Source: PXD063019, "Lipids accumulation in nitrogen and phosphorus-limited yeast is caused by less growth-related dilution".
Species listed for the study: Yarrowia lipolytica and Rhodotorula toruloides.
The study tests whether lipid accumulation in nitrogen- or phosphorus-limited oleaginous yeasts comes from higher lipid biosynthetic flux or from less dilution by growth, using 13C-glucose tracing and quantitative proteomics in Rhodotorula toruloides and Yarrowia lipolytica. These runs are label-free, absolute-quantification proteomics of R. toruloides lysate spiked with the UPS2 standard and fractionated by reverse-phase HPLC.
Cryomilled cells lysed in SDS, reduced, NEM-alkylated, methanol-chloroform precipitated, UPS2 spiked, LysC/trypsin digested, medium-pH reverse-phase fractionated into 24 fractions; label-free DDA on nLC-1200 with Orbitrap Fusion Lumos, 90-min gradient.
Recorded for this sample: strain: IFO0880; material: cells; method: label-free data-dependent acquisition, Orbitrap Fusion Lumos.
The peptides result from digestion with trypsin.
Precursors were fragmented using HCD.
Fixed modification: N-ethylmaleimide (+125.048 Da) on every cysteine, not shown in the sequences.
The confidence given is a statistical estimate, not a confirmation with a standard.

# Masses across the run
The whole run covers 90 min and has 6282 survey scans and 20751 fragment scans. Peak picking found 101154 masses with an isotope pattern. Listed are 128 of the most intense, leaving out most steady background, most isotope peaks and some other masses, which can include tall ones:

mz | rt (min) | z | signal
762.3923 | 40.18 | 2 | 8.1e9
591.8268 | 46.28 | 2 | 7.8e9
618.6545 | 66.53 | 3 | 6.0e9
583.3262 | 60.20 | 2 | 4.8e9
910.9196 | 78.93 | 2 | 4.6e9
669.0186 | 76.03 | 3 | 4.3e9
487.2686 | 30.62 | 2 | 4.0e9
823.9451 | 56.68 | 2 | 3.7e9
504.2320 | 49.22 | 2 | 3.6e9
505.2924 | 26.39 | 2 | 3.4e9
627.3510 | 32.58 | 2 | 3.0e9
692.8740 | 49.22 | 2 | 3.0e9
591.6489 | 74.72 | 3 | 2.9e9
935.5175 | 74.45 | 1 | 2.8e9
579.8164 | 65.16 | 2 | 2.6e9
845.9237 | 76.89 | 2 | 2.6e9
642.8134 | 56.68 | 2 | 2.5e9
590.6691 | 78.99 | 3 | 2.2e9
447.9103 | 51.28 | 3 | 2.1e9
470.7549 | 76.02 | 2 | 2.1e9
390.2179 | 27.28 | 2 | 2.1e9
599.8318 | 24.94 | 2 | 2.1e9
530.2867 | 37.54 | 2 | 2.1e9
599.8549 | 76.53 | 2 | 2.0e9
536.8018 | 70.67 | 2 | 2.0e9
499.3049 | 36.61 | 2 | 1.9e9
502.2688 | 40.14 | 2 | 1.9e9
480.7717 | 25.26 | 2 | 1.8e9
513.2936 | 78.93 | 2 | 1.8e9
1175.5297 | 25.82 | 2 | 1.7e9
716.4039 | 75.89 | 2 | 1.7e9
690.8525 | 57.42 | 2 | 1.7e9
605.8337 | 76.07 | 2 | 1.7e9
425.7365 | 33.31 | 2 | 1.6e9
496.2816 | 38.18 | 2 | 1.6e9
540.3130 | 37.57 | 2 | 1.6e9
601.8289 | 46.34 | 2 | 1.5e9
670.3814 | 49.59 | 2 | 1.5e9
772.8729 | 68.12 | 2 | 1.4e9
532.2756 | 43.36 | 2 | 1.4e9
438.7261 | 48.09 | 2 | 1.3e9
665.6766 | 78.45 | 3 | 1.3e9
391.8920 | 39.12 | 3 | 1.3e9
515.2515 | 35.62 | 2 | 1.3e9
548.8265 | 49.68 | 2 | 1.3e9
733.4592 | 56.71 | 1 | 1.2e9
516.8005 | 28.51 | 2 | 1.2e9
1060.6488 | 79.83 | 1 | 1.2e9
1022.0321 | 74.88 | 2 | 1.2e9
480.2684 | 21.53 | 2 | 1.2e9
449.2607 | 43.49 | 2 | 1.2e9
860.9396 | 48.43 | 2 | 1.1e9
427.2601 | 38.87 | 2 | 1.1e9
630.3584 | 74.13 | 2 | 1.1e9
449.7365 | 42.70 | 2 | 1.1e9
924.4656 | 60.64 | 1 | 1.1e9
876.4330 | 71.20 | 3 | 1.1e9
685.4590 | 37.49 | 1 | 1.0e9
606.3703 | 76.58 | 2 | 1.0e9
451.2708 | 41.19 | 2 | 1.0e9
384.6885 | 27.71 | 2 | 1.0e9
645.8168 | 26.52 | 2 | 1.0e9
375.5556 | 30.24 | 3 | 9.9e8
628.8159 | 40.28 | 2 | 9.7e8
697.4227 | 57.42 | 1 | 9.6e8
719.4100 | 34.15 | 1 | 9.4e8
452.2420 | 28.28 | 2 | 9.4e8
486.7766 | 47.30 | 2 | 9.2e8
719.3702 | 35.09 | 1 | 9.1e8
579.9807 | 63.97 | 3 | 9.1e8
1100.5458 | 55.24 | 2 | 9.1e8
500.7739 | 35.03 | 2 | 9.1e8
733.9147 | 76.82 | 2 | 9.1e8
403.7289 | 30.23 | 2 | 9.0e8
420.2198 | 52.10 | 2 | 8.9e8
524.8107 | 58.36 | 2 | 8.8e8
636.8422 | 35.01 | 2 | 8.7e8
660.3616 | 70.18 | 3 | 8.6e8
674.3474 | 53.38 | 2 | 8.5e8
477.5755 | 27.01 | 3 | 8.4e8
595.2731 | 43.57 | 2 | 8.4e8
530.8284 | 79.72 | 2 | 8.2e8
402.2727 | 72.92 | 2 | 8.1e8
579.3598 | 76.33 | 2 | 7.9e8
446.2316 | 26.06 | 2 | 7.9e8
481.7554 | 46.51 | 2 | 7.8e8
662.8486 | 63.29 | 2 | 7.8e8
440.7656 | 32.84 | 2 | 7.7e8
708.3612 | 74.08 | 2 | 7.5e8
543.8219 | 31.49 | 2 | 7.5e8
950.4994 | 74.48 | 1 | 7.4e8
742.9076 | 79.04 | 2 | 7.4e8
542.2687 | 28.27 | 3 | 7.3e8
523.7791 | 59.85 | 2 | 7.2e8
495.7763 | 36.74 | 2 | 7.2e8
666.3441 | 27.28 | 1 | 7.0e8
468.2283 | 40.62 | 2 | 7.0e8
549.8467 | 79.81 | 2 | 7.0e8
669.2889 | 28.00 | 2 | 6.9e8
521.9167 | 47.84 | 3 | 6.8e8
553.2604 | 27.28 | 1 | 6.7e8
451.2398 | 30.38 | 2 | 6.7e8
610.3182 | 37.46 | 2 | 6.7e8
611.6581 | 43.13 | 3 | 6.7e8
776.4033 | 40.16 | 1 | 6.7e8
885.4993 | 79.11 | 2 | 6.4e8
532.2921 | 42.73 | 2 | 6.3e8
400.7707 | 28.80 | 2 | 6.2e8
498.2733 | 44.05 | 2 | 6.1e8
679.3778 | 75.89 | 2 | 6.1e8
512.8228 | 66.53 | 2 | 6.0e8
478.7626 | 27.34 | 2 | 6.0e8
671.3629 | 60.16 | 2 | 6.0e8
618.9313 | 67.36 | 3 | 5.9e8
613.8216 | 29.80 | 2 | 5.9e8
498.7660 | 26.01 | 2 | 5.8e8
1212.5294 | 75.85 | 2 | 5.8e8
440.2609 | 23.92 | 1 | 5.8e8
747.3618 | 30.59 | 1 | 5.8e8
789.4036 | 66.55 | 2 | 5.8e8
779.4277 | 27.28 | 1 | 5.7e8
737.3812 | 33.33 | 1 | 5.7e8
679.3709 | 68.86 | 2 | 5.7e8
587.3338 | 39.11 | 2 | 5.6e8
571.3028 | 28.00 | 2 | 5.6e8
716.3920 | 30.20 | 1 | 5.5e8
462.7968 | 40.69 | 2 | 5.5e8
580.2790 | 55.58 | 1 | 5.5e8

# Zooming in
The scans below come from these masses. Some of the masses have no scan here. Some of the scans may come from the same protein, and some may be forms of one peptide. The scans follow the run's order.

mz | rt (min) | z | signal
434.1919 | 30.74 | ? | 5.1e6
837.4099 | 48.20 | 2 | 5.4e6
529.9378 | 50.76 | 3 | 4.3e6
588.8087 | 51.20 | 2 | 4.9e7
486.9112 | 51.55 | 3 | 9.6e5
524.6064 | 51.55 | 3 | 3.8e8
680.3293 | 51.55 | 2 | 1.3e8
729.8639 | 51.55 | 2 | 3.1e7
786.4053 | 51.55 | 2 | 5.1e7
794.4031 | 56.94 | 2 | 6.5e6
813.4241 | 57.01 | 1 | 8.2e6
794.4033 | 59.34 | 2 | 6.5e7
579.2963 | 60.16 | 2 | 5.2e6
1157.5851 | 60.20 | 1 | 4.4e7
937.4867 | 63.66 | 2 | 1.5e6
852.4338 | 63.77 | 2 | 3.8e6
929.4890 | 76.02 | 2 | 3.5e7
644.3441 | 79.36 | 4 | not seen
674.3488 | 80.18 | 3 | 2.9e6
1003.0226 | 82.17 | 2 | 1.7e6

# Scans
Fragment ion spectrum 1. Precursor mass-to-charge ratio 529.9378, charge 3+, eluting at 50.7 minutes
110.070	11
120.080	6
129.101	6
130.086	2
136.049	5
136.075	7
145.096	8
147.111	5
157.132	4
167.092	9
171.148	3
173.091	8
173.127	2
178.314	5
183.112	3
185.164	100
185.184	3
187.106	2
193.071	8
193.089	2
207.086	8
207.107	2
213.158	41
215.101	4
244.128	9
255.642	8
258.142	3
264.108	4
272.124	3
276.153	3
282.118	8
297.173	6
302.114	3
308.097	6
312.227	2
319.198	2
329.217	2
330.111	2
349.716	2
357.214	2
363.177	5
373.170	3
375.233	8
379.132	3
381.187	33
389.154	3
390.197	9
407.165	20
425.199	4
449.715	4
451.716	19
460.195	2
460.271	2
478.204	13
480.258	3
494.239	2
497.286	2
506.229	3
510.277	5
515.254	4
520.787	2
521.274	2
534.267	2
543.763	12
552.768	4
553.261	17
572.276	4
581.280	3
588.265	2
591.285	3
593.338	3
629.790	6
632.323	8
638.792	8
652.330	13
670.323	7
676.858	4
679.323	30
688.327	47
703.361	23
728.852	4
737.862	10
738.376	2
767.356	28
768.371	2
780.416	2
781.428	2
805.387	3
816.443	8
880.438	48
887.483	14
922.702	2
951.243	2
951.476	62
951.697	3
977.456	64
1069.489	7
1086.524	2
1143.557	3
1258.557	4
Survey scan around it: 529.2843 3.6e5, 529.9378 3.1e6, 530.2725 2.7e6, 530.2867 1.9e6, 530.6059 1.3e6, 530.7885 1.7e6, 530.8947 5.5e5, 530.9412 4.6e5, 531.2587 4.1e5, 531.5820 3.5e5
Proposed sequence: LVVDGH[Oxidation]AIDVYNEK
How sure: 90%
Close rivals: none close
Protein: Glyceraldehyde-3-phosphate dehydrogenase (Rt10032_c15g5469, A0A511KM39)
Explained peaks:
a2	185.164
y8	951.476
y7	880.438
y12++	688.327
b2	213.158
y12-H2O++	679.323
y6	767.356
y4	553.261
y5	652.330
y9-H2O++	543.763
immonium H	110.070
y13++	737.862
y3	390.197
y11++	638.792
int. GH[Oxidation]A	282.118
immonium Y	136.075
y1-H2O	129.101
y11-H2O++	629.790
y1	147.111
y13-H2O++	728.852
y10-H2O++	572.276
y9++	552.768
int. VD	215.101
y11-H2O	1258.557
y2-H2O	258.142
y3-NH3	373.170
y2	276.153
y10++	581.280
int. VDG	272.124
y9-H2O	1086.524
int. VD-CO	187.106
b3	312.227
y1-NH3	130.086

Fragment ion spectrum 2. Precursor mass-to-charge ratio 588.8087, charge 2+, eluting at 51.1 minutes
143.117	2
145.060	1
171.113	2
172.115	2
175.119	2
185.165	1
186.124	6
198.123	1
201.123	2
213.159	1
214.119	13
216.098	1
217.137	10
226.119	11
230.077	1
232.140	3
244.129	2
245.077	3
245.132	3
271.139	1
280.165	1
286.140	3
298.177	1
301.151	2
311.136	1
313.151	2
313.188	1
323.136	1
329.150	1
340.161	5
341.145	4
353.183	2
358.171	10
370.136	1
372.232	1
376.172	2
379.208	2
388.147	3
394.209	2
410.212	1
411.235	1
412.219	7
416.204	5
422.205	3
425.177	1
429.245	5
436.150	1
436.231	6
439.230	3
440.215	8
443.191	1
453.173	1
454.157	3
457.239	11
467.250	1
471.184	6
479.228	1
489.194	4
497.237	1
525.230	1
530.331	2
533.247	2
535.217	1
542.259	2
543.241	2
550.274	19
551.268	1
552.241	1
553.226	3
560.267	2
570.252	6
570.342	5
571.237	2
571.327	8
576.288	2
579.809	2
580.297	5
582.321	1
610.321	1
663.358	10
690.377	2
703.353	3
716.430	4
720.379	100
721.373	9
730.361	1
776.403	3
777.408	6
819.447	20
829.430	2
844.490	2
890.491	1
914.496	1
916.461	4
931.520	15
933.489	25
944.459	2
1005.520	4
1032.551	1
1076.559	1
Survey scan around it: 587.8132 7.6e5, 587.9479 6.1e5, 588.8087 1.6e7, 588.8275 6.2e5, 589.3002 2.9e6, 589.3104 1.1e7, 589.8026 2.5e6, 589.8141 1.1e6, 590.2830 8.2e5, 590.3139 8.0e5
Proposed sequence: GSVNVGINGFGR
How sure: 99%
Close rivals: none close
Protein: Glyceraldehyde-3-phosphate dehydrogenase (Rt10032_c15g5469, A0A511KM39)
Explained peaks:
y7	720.379
y9	933.489
y8	819.447
y5	550.274
int. VN	214.119
b3-H2O	226.119
b5	457.239
y6	663.358
b4	358.171
b5-NH3	440.215
y4	436.231
int. VN-CO	186.124
parent-NH3++	580.297
b4-H2O	340.161
a5	429.245
b4-NH3	341.145
y9-NH3	916.461
y7-NH3	703.353
y2	232.140
b5-H2O	439.230
y1	175.119
b3	244.129
int. GI	171.113
parent-H2O++	579.809
y3	379.208
int. SVN	301.151
int. GI-CO	143.117
y5-NH3	533.247
b6-NH3	497.237
b7-NH3	610.321
int. NVG	271.139
b2	145.060
y9++	467.250
y10	1032.551
int. VNV	313.188

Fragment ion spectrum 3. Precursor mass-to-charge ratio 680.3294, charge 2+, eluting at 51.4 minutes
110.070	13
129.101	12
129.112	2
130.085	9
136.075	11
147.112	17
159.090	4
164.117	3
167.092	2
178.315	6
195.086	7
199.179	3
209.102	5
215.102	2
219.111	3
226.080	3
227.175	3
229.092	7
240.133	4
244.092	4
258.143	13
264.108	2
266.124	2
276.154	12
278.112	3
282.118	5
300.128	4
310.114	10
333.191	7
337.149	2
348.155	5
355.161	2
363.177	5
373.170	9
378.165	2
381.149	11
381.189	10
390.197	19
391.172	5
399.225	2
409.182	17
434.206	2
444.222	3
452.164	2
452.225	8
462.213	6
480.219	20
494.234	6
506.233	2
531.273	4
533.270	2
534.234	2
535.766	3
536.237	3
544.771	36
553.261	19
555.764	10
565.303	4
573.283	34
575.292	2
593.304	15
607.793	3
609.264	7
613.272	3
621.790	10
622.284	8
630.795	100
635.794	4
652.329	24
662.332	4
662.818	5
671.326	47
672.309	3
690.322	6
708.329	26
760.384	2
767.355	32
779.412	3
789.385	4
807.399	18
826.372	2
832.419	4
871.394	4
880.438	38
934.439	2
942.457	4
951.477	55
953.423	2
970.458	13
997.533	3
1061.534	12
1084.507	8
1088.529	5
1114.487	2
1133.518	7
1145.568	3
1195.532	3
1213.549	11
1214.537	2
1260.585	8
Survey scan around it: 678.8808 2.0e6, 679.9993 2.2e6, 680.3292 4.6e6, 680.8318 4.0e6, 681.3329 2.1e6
Against scan 1, this peptide measures about 228.15 Da lighter. Recurring here: scan 1's y1, y2, y3, y4, y5, y6, y7 and y8.
Proposed sequence: VDGHAIDVYNEK
How sure: 99%
Close rivals: none close
Protein: Glyceraldehyde-3-phosphate dehydrogenase (Rt10032_c15g5469, A0A511KM39)
Explained peaks:
y11++	630.795
y8	951.477
parent-H2O++	671.326
y7	880.438
y9++	544.771
y10++	573.283
y6	767.355
b7	708.329
y5	652.329
b5	480.219
y4	553.261
y3	390.197
b8	807.399
b4	409.182
y1	147.112
b6	593.304
immonium H	110.070
y2-H2O	258.143
b9	970.458
y2	276.154
y1-H2O	129.101
b11	1213.549
immonium Y	136.075
int. DGHA	381.149
int. DGH	310.114
a4	381.189
y11-H2O++	621.790
y1-NH3	130.085
y3-NH3	373.170
y11-NH3++	622.284
a5	452.225
y11	1260.585
b10	1084.507
int. GH	195.086
b5-H2O	462.213
b7-H2O	690.322
y9	1088.529
int. HA	209.102
b4-H2O	391.172
b8-H2O	789.385
int. NE	244.092
y4-NH3	536.237
y9-H2O++	535.766
int. YN	278.112
b11-H2O	1195.532
int. NE-H2O	226.080
int. GHA	266.124
int. GH-CO	167.092
int. AIDV	399.225
b6-H2O	575.292
int. DVY	378.165
b2	215.102

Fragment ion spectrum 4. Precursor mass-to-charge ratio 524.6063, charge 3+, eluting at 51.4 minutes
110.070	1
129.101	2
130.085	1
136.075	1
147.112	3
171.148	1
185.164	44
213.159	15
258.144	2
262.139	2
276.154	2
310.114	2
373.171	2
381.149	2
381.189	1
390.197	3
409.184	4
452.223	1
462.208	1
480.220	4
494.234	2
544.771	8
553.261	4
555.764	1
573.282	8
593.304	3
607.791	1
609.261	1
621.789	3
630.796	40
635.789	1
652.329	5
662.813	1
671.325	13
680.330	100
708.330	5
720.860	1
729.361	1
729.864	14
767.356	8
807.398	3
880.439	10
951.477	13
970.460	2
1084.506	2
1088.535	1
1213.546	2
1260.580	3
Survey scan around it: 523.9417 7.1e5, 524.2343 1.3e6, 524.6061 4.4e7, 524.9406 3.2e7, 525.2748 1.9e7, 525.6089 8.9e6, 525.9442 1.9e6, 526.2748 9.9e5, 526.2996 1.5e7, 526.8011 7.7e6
Relative to scan 1, this peptide measures about 15.99 Da lighter. Recurring here: that scan's y1, y2, y3, y4, y5, y6, y7 and y8. Moved by the same mass, divided by the ion's charge: scan 1's y9++ to 544.771, y10++ to 573.282, y11++ to 630.796, y12++ to 680.330, y13++ to 729.864.
Proposed sequence: LVVDGHAIDVYNEK
How sure: 99%
Close rivals: none close
Protein: Glyceraldehyde-3-phosphate dehydrogenase (Rt10032_c15g5469, A0A511KM39)
Explained peaks:
y12++	680.330
a2	185.164
y11++	630.796
b2	213.159
y13++	729.864
y12-H2O++	671.325
y8	951.477
y7	880.439
y10++	573.282
y6	767.356
y9++	544.771
y5	652.329
y4	553.261
int. VDGH	409.184
y1	147.112
y11-H2O++	621.789
y3	390.197
y11	1260.580
int. DGH	310.114
y1-H2O	129.101
y2	276.154
int. DGHA	381.149
y3-NH3	373.171
y2-H2O	258.144
y1-NH3	130.085
immonium H	110.070
immonium Y	136.075
y13-H2O++	720.860
y9	1088.535

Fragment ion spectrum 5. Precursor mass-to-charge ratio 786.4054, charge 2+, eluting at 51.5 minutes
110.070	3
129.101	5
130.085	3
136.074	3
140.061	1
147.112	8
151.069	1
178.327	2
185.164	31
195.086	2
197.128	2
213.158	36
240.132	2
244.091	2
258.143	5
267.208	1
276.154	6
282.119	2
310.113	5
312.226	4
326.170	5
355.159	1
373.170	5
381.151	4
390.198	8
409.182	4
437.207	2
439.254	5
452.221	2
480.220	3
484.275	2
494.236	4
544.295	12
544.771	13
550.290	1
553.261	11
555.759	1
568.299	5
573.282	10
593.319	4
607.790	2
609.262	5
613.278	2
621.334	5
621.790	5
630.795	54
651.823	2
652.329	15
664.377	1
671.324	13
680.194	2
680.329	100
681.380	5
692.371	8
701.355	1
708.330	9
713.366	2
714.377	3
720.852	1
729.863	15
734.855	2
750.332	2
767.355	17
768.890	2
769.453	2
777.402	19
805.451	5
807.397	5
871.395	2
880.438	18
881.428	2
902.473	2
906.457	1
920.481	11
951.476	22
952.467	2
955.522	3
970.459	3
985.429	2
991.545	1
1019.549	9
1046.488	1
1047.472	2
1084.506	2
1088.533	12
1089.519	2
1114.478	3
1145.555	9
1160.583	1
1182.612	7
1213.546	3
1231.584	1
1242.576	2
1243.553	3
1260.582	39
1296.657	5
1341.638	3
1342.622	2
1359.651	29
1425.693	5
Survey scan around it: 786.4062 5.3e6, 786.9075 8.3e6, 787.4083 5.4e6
Same neutral mass as scan 4, in a different charge state and at about the same time. Shared peaks include that scan's y8, y9, y9++, y10++, y11, y11++, y12++ and y13++.
Proposed sequence: LVVDGHAIDVYNEK
How sure: 99%
Close rivals: none close
Protein: Glyceraldehyde-3-phosphate dehydrogenase (Rt10032_c15g5469, A0A511KM39)
Explained peaks:
y12++	680.329
y11++	630.795
y11	1260.582
b2	213.158
a2	185.164
y12	1359.651
y8	951.476
parent-H2O++	777.402
y7	880.438
y6	767.355
y13++	729.863
y5	652.329
y12-H2O++	671.324
y9++	544.771
y9	1088.533
y4	553.261
b9	920.481
y10++	573.282
b10	1019.549
y10	1145.555
y3	390.198
y1	147.112
b7	692.371
b11	1182.612
y2	276.154
y2-H2O	258.143
y3-NH3	373.170
b6	621.334
b8	805.451
y1-H2O	129.101
b13	1425.693
int. DGH	310.113
b12	1296.657
y11-H2O++	621.790
int. VDGH	409.182
int. DGHA	381.151
b3	312.226
immonium Y	136.074
y11-NH3	1243.553
y1-NH3	130.085
immonium H	110.070
y12-H2O	1341.638
int. GH	195.086
y11-H2O	1242.576
b9-H2O	902.473
y12-NH3	1342.622
b5	484.275
int. NE	244.091
y6-NH3	750.332
a7	664.377
y13-H2O++	720.852

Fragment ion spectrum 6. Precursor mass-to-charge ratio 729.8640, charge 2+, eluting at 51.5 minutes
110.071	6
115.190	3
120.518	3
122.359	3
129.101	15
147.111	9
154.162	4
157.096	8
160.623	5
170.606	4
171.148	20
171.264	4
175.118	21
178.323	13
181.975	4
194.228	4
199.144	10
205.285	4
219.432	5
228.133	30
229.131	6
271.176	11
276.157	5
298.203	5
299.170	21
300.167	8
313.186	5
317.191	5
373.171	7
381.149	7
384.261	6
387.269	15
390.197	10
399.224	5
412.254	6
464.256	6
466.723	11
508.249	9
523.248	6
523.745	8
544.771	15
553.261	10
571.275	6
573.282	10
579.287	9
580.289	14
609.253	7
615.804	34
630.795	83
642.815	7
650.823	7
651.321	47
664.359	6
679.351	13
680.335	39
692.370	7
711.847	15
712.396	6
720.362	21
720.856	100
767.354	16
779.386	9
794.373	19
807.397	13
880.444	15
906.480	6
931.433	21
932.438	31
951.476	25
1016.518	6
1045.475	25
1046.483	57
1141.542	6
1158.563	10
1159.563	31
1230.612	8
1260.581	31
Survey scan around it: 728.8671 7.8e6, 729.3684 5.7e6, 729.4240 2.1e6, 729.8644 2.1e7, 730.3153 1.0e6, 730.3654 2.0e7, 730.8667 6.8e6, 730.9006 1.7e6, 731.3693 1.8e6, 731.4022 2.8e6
Compared with scan 3, this peptide measures about 99.07 Da heavier. The two peak together, so the shorter may have broken off the longer in the ion source. The peaks in common include scan 3's y4, y6, y7, y8, y9++, y10++, y11 and y11++. Shifted by that mass: that scan's b4 to 508.249 (b5 here), b5 to 579.287 (b6 here), b6 to 692.370 (b7 here), b7 to 807.397 (b8 here).
Proposed sequence: VVDGHAIDVYNEK
How sure: 99%
Close rivals: none close
Protein: Glyceraldehyde-3-phosphate dehydrogenase (Rt10032_c15g5469, A0A511KM39)
Explained peaks:
parent-H2O++	720.856
y11++	630.795
y12++	680.335
y11	1260.581
y8	951.476
a2	171.148
y6	767.354
y7	880.444
y1-H2O	129.101
y9++	544.771
b8	807.397
y10++	573.282
y4	553.261
y3	390.197
b2	199.144
b6	579.287
y1	147.111
b5	508.249
b7	692.370
y3-NH3	373.171
int. DGHA	381.149
immonium H	110.071
y2	276.157
int. AIDV	399.224

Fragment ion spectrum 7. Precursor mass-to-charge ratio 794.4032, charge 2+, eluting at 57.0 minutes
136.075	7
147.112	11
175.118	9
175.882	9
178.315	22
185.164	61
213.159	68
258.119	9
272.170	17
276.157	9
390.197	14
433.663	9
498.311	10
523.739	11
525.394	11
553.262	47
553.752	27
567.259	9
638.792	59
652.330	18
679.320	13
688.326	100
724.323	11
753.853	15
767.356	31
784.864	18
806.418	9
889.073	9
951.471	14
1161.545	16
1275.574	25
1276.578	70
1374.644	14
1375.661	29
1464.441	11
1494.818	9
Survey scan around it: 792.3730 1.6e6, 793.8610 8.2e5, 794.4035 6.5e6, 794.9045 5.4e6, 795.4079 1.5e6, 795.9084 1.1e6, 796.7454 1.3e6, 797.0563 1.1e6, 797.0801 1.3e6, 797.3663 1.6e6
The same neutral mass as scan 1, in a different charge state, but 6 min later. Shared peaks include that scan's y2, y3, y4, y5, y6, y8, y11++ and y12++.
Proposed sequence: LVVDGH[Oxidation]AIDVYNEK
How sure: 75%
Close rivals: none close
Protein: Glyceraldehyde-3-phosphate dehydrogenase (Rt10032_c15g5469, A0A511KM39), if the peptide is right
Explained peaks:
y12++	688.326
y11	1276.578
b2	213.159
a2	185.164
y11++	638.792
y4	553.262
y6	767.356
y12	1375.661
y5	652.330
y10	1161.545
y8	951.471
y3	390.197
y12-H2O++	679.320
y1	147.112
y2	276.157
immonium Y	136.075

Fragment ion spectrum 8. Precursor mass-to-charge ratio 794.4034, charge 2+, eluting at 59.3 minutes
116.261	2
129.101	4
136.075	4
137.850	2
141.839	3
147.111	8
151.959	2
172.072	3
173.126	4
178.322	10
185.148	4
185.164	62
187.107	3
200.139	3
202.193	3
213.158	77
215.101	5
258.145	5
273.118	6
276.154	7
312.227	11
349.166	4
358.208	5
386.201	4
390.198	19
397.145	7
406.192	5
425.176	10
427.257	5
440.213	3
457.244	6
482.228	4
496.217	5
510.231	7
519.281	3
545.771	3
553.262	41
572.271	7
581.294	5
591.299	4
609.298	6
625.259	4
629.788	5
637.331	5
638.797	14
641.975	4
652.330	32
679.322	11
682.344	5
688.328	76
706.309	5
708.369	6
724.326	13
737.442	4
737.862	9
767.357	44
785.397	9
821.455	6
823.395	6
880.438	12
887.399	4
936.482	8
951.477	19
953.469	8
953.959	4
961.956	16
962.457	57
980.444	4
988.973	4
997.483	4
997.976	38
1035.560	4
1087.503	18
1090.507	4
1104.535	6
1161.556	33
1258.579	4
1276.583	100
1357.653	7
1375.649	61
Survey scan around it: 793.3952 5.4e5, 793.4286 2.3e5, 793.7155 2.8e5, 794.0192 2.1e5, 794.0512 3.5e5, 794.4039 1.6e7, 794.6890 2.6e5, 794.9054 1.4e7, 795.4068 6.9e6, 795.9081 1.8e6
The same neutral mass as scan 1, at another charge, but 9 min later. The peaks in common include scan 1's y4, y5, y6, y7, y8, y11++, y12++ and y13++.
Proposed sequence: LVVDGH[Oxidation]AIDVYNEK
How sure: 90%
Close rivals: none close
Protein: Glyceraldehyde-3-phosphate dehydrogenase (Rt10032_c15g5469, A0A511KM39)
Explained peaks:
y11	1276.583
b2	213.158
y12++	688.328
a2	185.164
y12	1375.649
y6	767.357
y4	553.262
y10	1161.556
y5	652.330
y3	390.198
y8	951.477
y9-NH3	1087.503
y11++	638.797
y7	880.438
y12-H2O++	679.322
b3	312.227
int. VDGH[Oxidation]	425.176
y13++	737.862
parent-H2O++	785.397
y1	147.111
b9	936.482
y2	276.154
int. DGH[Oxidation]A	397.145
y12-H2O	1357.653
y10-H2O++	572.271
b8	821.455
y9	1104.535
b7	708.369
y2-H2O	258.145
int. VD	215.101
b6	637.331
y11-H2O++	629.788
b4	427.257
b10	1035.560
y11-H2O	1258.579
y1-H2O	129.101
immonium Y	136.075
int. VD-CO	187.107

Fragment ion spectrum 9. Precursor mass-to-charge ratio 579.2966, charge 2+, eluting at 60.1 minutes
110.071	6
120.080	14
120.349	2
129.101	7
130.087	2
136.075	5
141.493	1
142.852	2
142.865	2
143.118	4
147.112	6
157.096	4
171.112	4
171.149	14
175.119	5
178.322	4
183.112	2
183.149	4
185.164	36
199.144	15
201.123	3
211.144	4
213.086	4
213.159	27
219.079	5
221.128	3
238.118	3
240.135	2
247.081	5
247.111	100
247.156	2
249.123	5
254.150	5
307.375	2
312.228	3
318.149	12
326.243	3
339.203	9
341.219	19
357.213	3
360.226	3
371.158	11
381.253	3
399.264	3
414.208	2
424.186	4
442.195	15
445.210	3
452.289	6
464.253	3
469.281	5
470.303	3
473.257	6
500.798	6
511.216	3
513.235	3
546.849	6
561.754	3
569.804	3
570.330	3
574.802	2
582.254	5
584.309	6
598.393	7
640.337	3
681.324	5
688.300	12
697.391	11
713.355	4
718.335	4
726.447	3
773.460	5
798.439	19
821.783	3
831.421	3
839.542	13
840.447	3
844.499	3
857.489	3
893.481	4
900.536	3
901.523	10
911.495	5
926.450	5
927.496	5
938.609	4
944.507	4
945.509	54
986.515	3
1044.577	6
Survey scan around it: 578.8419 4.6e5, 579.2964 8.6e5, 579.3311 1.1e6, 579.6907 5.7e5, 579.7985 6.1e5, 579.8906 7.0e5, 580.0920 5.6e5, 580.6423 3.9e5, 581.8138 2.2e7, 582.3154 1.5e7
Proposed sequence: VVISAPSADAPM
How sure: 99%
Close rivals: none close
Protein: Glyceraldehyde-3-phosphate dehydrogenase (Rt10032_c15g5469, A0A511KM39)
Explained peaks:
y2	247.111
int. PSADA	442.195
b2	199.144
a2	171.149
y7	688.300
y3	318.149
int. PSAD	371.158
b5-H2O	452.289
b10	911.495
b10-H2O	893.481
b4-H2O	381.253
b5	470.303
b3	312.228
b4	399.264
b9	840.447

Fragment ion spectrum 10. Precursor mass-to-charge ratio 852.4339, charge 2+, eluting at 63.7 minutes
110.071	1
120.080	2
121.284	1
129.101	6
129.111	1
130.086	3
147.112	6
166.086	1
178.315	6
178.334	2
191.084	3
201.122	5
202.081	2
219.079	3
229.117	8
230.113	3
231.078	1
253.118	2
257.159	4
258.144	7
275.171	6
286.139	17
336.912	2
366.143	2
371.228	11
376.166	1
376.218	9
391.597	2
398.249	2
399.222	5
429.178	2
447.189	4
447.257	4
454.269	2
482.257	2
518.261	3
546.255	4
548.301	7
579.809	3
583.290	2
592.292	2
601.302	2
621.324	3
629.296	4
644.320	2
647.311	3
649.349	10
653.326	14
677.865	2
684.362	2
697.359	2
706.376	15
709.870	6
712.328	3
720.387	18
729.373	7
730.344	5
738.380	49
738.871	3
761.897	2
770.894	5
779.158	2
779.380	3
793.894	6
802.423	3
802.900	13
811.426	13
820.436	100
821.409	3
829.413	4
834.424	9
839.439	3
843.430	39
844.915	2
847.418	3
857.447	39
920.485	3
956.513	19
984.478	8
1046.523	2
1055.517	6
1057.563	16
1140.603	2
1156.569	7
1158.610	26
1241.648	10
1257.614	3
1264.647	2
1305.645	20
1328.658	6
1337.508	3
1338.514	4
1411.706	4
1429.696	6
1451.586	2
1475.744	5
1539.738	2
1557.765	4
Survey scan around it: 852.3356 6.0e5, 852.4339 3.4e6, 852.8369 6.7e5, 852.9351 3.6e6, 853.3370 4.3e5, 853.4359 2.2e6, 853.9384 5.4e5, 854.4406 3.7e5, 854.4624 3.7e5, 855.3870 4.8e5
Proposed sequence: VEGLM[Oxidation]TTVHATTATQK
How sure: 99%
Close rivals: none close
Protein: Glyceraldehyde-3-phosphate dehydrogenase (Rt10032_c15g5469, A0A511KM39)
Explained peaks:
parent-CH4SO++	820.436
y14++	738.380
y8	857.447
parent-H2O++	843.430
y11	1158.610
y12	1305.645
y9	956.513
y7	720.387
b3	286.139
y10	1057.563
y14-CH4SO++	706.376
y12++	653.326
y15++	802.900
a4	371.228
y12-CH4SO	1241.648
y6	649.349
y3	376.218
b2	229.117
b9	984.478
b11	1156.569
a3	258.144
y14-H2O++	729.373
y5	548.301
y2	275.171
b10	1055.517
y1	147.112
y1-H2O	129.101
y13++	709.870
y15-H2O++	793.894
b13	1328.658
b14	1429.696
a2	201.122
y14	1475.744
b7-H2O	730.344
b4	399.222
int. EGLM[Oxidation]	447.189
b8-H2O	829.413
b15	1557.765
y2-H2O	257.159
b5	546.255
b6-H2O	629.296
y4	447.257
b9-CH4SO	920.485
y12-CH4SO++	621.324
y8-H2O	839.439
int. TQ	230.113
a5	518.261
y1-NH3	130.086
b15++	779.380
b6	647.311
b12	1257.614
y11++	579.809
b8	847.418
y11-H2O	1140.603
b15-H2O	1539.738
y12-H2O++	644.320
b5-CH4SO	482.257
y13-CH4SO++	677.865
b13-CH4SO	1264.647
immonium H	110.071

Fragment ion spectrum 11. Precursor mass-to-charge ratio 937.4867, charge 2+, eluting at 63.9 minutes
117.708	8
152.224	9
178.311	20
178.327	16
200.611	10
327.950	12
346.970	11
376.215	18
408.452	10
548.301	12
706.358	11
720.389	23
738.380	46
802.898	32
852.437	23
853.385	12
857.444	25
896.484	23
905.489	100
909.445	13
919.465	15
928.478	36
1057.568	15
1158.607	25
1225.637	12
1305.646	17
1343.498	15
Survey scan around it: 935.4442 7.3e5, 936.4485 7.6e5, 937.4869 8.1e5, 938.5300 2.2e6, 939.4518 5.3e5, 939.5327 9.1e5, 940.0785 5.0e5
Compared with scan 10, this peptide measures about 170.11 Da heavier. The peaks in common include scan 10's y5, y7, y8, y10, y11, y12, y14++ and y15++. Moved by the same mass: that scan's b10 to 1225.637 (b12 here).
Proposed sequence: GIVEGLM[Oxidation]TTVHATTATQK
How sure: 99%
Close rivals: none close
Protein: Glyceraldehyde-3-phosphate dehydrogenase (Rt10032_c15g5469, A0A511KM39)
Explained peaks:
parent-CH4SO++	905.489
y14++	738.380
parent-H2O++	928.478
y15++	802.898
y11	1158.607
y8	857.444
y16++	852.437
y7	720.389
y3	376.215
y12	1305.646
y10	1057.568
y5	548.301
b12	1225.637

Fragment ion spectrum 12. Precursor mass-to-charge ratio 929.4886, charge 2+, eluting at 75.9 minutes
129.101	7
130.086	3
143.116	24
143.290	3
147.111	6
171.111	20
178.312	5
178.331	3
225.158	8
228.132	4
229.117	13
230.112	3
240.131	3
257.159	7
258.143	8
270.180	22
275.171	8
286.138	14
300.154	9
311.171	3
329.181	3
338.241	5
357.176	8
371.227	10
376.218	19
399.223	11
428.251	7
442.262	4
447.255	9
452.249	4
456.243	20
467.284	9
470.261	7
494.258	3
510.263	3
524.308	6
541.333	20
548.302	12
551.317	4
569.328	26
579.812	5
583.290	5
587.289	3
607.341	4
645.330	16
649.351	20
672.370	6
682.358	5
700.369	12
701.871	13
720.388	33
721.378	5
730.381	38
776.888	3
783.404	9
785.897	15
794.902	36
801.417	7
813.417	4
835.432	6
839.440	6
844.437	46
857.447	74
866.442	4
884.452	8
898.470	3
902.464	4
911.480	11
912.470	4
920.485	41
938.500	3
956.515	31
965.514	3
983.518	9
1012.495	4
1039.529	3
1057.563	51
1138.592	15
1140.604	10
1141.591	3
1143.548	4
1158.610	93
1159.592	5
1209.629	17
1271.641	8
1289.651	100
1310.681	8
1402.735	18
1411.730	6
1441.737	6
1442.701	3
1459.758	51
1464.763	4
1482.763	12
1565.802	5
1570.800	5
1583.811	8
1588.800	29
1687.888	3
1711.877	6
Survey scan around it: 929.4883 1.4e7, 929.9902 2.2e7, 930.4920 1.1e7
Compared with scan 11, the neutral mass is about 16.00 Da lighter. The peaks in common include scan 11's y3, y5, y7, y8, y10 and y11. Shifted by that mass, divided by the ion's charge: that scan's b12 to 1209.629, y12 to 1289.651, y14++ to 730.381, y15++ to 794.902, y16++ to 844.437.
Proposed sequence: GIVEGLMTTVHATTATQK
How sure: 99%
Close rivals: none close
Protein: Glyceraldehyde-3-phosphate dehydrogenase (Rt10032_c15g5469, A0A511KM39)
Explained peaks:
y12	1289.651
y11	1158.610
y8	857.447
y14	1459.758
y10	1057.563
y16++	844.437
parent-H2O++	920.485
y14++	730.381
y15++	794.902
y7	720.388
y9	956.515
y15	1588.800
b6	569.328
a2	143.116
b3	270.180
a6	541.333
y6	649.351
b2	171.111
b5	456.243
y3	376.218
y13	1402.735
b12	1209.629
y12++	645.330
y15-H2O++	785.897
b11	1138.592
int. VEG	286.138
int. VE	229.117
y13++	701.871
y5	548.302
b7	700.369
b15	1482.763
b4	399.223
y11-H2O	1140.604
a4	371.227
y4	447.255
b10-H2O	983.518
int. EGL	300.154
b8-H2O	783.404
y2	275.171
y12-H2O	1271.641
y2-NH3	258.143
b16	1583.811
b13	1310.681
b9-H2O	884.452
b8	801.417
a5	428.251
y2-H2O	257.159
y1-H2O	129.101
y8-H2O	839.440
y1	147.111
b17	1711.877
y16-H2O++	835.432
y14-H2O	1441.737
b14	1411.730
a7	672.370
y15-H2O	1570.800
b16-H2O	1565.802
b7-H2O	682.358
y11++	579.812
y14-H2O++	721.378
b6-H2O	551.317
b9	902.464
b15-H2O	1464.763
y1-NH3	130.086
y9-H2O	938.500
y11-NH3	1141.591
int. TQ	230.112

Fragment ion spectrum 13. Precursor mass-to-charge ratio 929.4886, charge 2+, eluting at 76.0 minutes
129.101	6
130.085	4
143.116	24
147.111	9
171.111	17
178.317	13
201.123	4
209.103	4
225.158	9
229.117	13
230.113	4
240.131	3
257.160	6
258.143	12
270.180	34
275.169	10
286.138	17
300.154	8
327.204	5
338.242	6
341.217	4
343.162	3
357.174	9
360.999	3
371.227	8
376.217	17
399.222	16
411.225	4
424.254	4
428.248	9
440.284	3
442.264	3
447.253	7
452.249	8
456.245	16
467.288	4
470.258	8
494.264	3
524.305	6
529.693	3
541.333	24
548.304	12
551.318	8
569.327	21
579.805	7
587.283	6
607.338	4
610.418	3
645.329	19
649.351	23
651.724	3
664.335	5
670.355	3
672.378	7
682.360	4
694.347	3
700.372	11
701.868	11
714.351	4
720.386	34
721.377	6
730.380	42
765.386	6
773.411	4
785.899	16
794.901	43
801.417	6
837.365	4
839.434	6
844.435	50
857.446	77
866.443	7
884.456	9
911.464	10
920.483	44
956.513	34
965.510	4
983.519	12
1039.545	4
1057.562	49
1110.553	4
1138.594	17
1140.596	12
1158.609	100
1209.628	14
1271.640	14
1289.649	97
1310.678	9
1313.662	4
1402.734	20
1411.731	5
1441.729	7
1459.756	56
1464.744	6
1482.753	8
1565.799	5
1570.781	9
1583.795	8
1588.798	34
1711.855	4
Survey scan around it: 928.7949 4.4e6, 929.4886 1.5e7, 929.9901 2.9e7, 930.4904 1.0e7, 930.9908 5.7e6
Same precursor as scan 12 and at about the same time. Recurring here: scan 12's y12++, y13, y13++, y14, y14++, y15, y15++ and y16++.
Proposed sequence: GIVEGLMTTVHATTATQK
How sure: 99%
Close rivals: none close
Protein: Glyceraldehyde-3-phosphate dehydrogenase (Rt10032_c15g5469, A0A511KM39)
Explained peaks:
y11	1158.609
y12	1289.649
y8	857.446
y14	1459.756
y16++	844.435
y10	1057.562
parent-H2O++	920.483
y15++	794.901
y14++	730.380
y15	1588.798
b3	270.180
y9	956.513
y7	720.386
a2	143.116
a6	541.333
y6	649.351
b6	569.327
y13	1402.734
y12++	645.329
b2	171.111
int. VEG	286.138
y3	376.217
b11	1138.594
b4	399.222
b5	456.245
y15-H2O++	785.899
b12	1209.628
y12-H2O	1271.640
int. VE	229.117
y5	548.304
b10-H2O	983.519
y11-H2O	1140.596
y2-NH3	258.143
b7	700.372
y13++	701.868
y2	275.169
b9-H2O	884.456
y15-H2O	1570.781
y1	147.111
b13	1310.678
a5	428.248
a4	371.227
b15	1482.753
b6-H2O	551.318
int. EGL	300.154
b16	1583.795
a7	672.378
y11++	579.805
y4	447.253
y14-H2O	1441.729
y2-H2O	257.160
b8	801.417
b15-H2O	1464.744
y14-H2O++	721.377
y8-H2O	839.434
y1-H2O	129.101
b16-H2O	1565.799
b14	1411.731
b17	1711.855
y1-NH3	130.085
b7-H2O	682.360
y10-H2O	1039.545
int. HA	209.103
int. TQ	230.113
int. TV	201.123

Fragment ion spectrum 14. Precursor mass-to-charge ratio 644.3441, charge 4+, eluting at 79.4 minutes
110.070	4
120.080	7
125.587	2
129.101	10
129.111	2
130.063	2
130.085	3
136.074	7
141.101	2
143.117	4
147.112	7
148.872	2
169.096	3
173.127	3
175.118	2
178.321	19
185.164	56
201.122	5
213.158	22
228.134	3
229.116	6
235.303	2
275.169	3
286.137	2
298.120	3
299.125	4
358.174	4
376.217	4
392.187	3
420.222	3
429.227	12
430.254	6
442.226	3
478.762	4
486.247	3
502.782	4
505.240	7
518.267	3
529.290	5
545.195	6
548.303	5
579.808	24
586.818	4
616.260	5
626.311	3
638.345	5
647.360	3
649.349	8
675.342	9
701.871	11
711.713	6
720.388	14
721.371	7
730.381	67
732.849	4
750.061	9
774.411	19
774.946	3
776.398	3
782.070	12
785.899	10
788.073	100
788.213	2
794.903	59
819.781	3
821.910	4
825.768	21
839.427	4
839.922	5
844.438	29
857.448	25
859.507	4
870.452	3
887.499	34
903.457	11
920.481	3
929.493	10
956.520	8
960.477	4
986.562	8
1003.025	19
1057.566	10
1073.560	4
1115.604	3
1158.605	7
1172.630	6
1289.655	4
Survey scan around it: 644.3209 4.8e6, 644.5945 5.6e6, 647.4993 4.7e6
Compared with scan 12, this peptide measures about 716.38 Da heavier. Recurring here: that scan's y10, y11, y11++, y12, y13++, y14++, y15++ and y16++. Shifted by that mass: that scan's b2 to 887.499 (b8 here), b3 to 986.562 (b9 here), b4 to 1115.604 (b10 here), b5 to 1172.630 (b11 here).
Proposed sequence: VINDKFGIVEGLMTTVHATTATQK
How sure: 99%
Close rivals: none close
Protein: Glyceraldehyde-3-phosphate dehydrogenase (Rt10032_c15g5469, A0A511KM39)
Explained peaks:
y22+++	788.073
y14++	730.381
y15++	794.903
a2	185.164
b8	887.499
y16++	844.438
y8	857.448
y11++	579.808
b2	213.158
y23+++	825.768
y19++	1003.025
b7	774.411
y7	720.388
y8++	429.227
y13++	701.871
y18++	929.493
y1-H2O	129.101
y10	1057.566
y15-H2O++	785.899
y21+++	750.061
b9	986.562
y9	956.520
y6	649.349
immonium F	120.080
int. NDKF	505.240
y11	1158.605
y14-H2O++	721.371
y1	147.112
int. VE	229.116
b11	1172.630
y20+++	711.713
y10++	529.290
y5	548.303
int. TV	201.122
immonium H	110.070
y12	1289.655
a8	859.507
b11++	586.818
int. NDK	358.174
y3	376.217
y9++	478.762
y8-H2O	839.427
b10	1115.604
b4	442.226
y8-H2O++	420.222
y1-NH3	130.085
int. IN	228.134
y18-H2O++	920.481
y2	275.169
int. TV-CO	173.127
int. VEG	286.137

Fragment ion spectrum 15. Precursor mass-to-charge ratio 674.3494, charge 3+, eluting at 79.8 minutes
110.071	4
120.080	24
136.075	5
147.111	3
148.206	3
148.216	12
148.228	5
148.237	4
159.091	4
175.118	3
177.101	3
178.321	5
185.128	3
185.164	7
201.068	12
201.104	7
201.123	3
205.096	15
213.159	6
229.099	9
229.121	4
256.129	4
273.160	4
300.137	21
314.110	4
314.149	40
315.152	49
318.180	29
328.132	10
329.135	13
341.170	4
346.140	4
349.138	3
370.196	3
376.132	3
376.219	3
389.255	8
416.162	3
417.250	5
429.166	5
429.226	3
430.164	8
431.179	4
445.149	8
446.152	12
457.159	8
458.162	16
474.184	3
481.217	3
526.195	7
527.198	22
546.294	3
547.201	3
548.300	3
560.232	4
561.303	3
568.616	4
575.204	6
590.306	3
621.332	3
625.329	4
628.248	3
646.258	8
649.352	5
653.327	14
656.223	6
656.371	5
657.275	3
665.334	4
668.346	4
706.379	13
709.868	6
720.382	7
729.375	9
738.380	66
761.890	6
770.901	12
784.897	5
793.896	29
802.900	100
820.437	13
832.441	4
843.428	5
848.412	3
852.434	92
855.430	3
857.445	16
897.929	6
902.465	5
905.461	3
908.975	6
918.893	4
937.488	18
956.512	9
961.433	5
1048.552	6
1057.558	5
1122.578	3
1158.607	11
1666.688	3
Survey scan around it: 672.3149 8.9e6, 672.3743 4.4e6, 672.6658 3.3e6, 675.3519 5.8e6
Against scan 11, this peptide measures about 147.07 Da heavier. Recurring here: that scan's y5, y7, y8, y10, y11, y14++, y15++ and y16++.
Proposed sequence: FGIVEGLM[Oxidation]TTVHATTATQK
How sure: 99%
Close rivals: none close
Protein: Glyceraldehyde-3-phosphate dehydrogenase (Rt10032_c15g5469, A0A511KM39)
Explained peaks:
y15++	802.900
y16++	852.434
y14++	738.380
y15-H2O++	793.896
b3	318.180
immonium F	120.080
y18++	937.488
y8	857.445
b2	205.096
y12++	653.327
y16-CH4SO++	820.437
y14-CH4SO++	706.379
y15-CH4SO++	770.901
y11	1158.607
y14-H2O++	729.375
y9	956.512
a4	389.255
int. IV-CO	185.164
y7	720.382
int. IV	213.159
y13++	709.868
y17++	908.975
y10	1057.558
y6	649.352
y16-H2O++	843.428
b4	417.250
immonium H	110.071
parent-H2O+++	668.346
y18+++	625.329
b5	546.294
a2	177.101
y1	147.111
y8++	429.226
int. TV	201.123
y5	548.300
y3	376.219

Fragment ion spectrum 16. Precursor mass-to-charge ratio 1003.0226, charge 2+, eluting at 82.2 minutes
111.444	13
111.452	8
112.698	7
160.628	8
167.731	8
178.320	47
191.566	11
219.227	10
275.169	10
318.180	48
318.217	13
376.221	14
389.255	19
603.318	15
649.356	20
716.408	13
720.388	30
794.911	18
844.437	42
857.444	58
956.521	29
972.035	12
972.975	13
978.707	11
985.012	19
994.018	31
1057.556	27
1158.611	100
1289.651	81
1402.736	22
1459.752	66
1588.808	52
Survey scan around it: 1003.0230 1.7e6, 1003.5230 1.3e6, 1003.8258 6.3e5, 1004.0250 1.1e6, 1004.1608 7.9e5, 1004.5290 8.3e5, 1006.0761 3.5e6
Against scan 15, this peptide measures about 16.00 Da lighter. Recurring here: scan 15's b3, y3, y6, y7, y8, y9, y10 and y11. Shifted by that mass, divided by the ion's charge: scan 15's y15++ to 794.911, y16++ to 844.437.
Proposed sequence: FGIVEGLMTTVHATTATQK
How sure: 99%
Close rivals: none close
Protein: Glyceraldehyde-3-phosphate dehydrogenase (Rt10032_c15g5469, A0A511KM39)
Explained peaks:
y11	1158.611
y12	1289.651
y14	1459.752
y8	857.444
y15	1588.808
b3	318.180
y16++	844.437
parent-H2O++	994.018
y7	720.388
y9	956.521
y10	1057.556
y13	1402.736
y6	649.356
y15++	794.911
b6	603.318
y3	376.221
b7	716.408
y2	275.169

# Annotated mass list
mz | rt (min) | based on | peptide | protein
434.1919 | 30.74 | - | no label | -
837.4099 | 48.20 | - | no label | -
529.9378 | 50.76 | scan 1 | LVVDGH[Oxidation]AIDVYNEK | Glyceraldehyde-3-phosphate dehydrogenase (A0A511KM39)
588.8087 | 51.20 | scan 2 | GSVNVGINGFGR | Glyceraldehyde-3-phosphate dehydrogenase (A0A511KM39)
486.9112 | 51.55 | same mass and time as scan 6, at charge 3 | VVDGHAIDVYNEK | Glyceraldehyde-3-phosphate dehydrogenase (A0A511KM39)
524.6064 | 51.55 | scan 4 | LVVDGHAIDVYNEK | Glyceraldehyde-3-phosphate dehydrogenase (A0A511KM39)
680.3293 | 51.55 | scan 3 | VDGHAIDVYNEK | Glyceraldehyde-3-phosphate dehydrogenase (A0A511KM39)
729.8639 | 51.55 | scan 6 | VVDGHAIDVYNEK | Glyceraldehyde-3-phosphate dehydrogenase (A0A511KM39)
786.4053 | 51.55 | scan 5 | LVVDGHAIDVYNEK | Glyceraldehyde-3-phosphate dehydrogenase (A0A511KM39)
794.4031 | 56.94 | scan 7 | LVVDGH[Oxidation]AIDVYNEK (uncertain) | Glyceraldehyde-3-phosphate dehydrogenase (A0A511KM39), if the peptide is right
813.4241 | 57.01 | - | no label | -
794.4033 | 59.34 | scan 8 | LVVDGH[Oxidation]AIDVYNEK | Glyceraldehyde-3-phosphate dehydrogenase (A0A511KM39)
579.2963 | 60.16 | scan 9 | VVISAPSADAPM | Glyceraldehyde-3-phosphate dehydrogenase (A0A511KM39)
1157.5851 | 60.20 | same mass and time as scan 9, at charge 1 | VVISAPSADAPM | Glyceraldehyde-3-phosphate dehydrogenase (A0A511KM39)
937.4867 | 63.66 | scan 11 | GIVEGLM[Oxidation]TTVHATTATQK | Glyceraldehyde-3-phosphate dehydrogenase (A0A511KM39)
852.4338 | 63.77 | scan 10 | VEGLM[Oxidation]TTVHATTATQK | Glyceraldehyde-3-phosphate dehydrogenase (A0A511KM39)
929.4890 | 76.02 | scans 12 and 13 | GIVEGLMTTVHATTATQK | Glyceraldehyde-3-phosphate dehydrogenase (A0A511KM39)
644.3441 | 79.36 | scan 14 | VINDKFGIVEGLMTTVHATTATQK | Glyceraldehyde-3-phosphate dehydrogenase (A0A511KM39)
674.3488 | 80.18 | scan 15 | FGIVEGLM[Oxidation]TTVHATTATQK | Glyceraldehyde-3-phosphate dehydrogenase (A0A511KM39)
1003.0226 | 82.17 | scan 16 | FGIVEGLMTTVHATTATQK | Glyceraldehyde-3-phosphate dehydrogenase (A0A511KM39)

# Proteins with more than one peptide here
- Scans 1, 2, 3, 4, 5, 6, 8, 9, 10, 11, 12, 13, 14, 15 and 16: 9 peptides of Glyceraldehyde-3-phosphate dehydrogenase (Rt10032_c15g5469, A0A511KM39). These scans cover residues 29-40, 94-107, 146-157 and 190-213 of its 343 residues. Scan 7 may belong here too.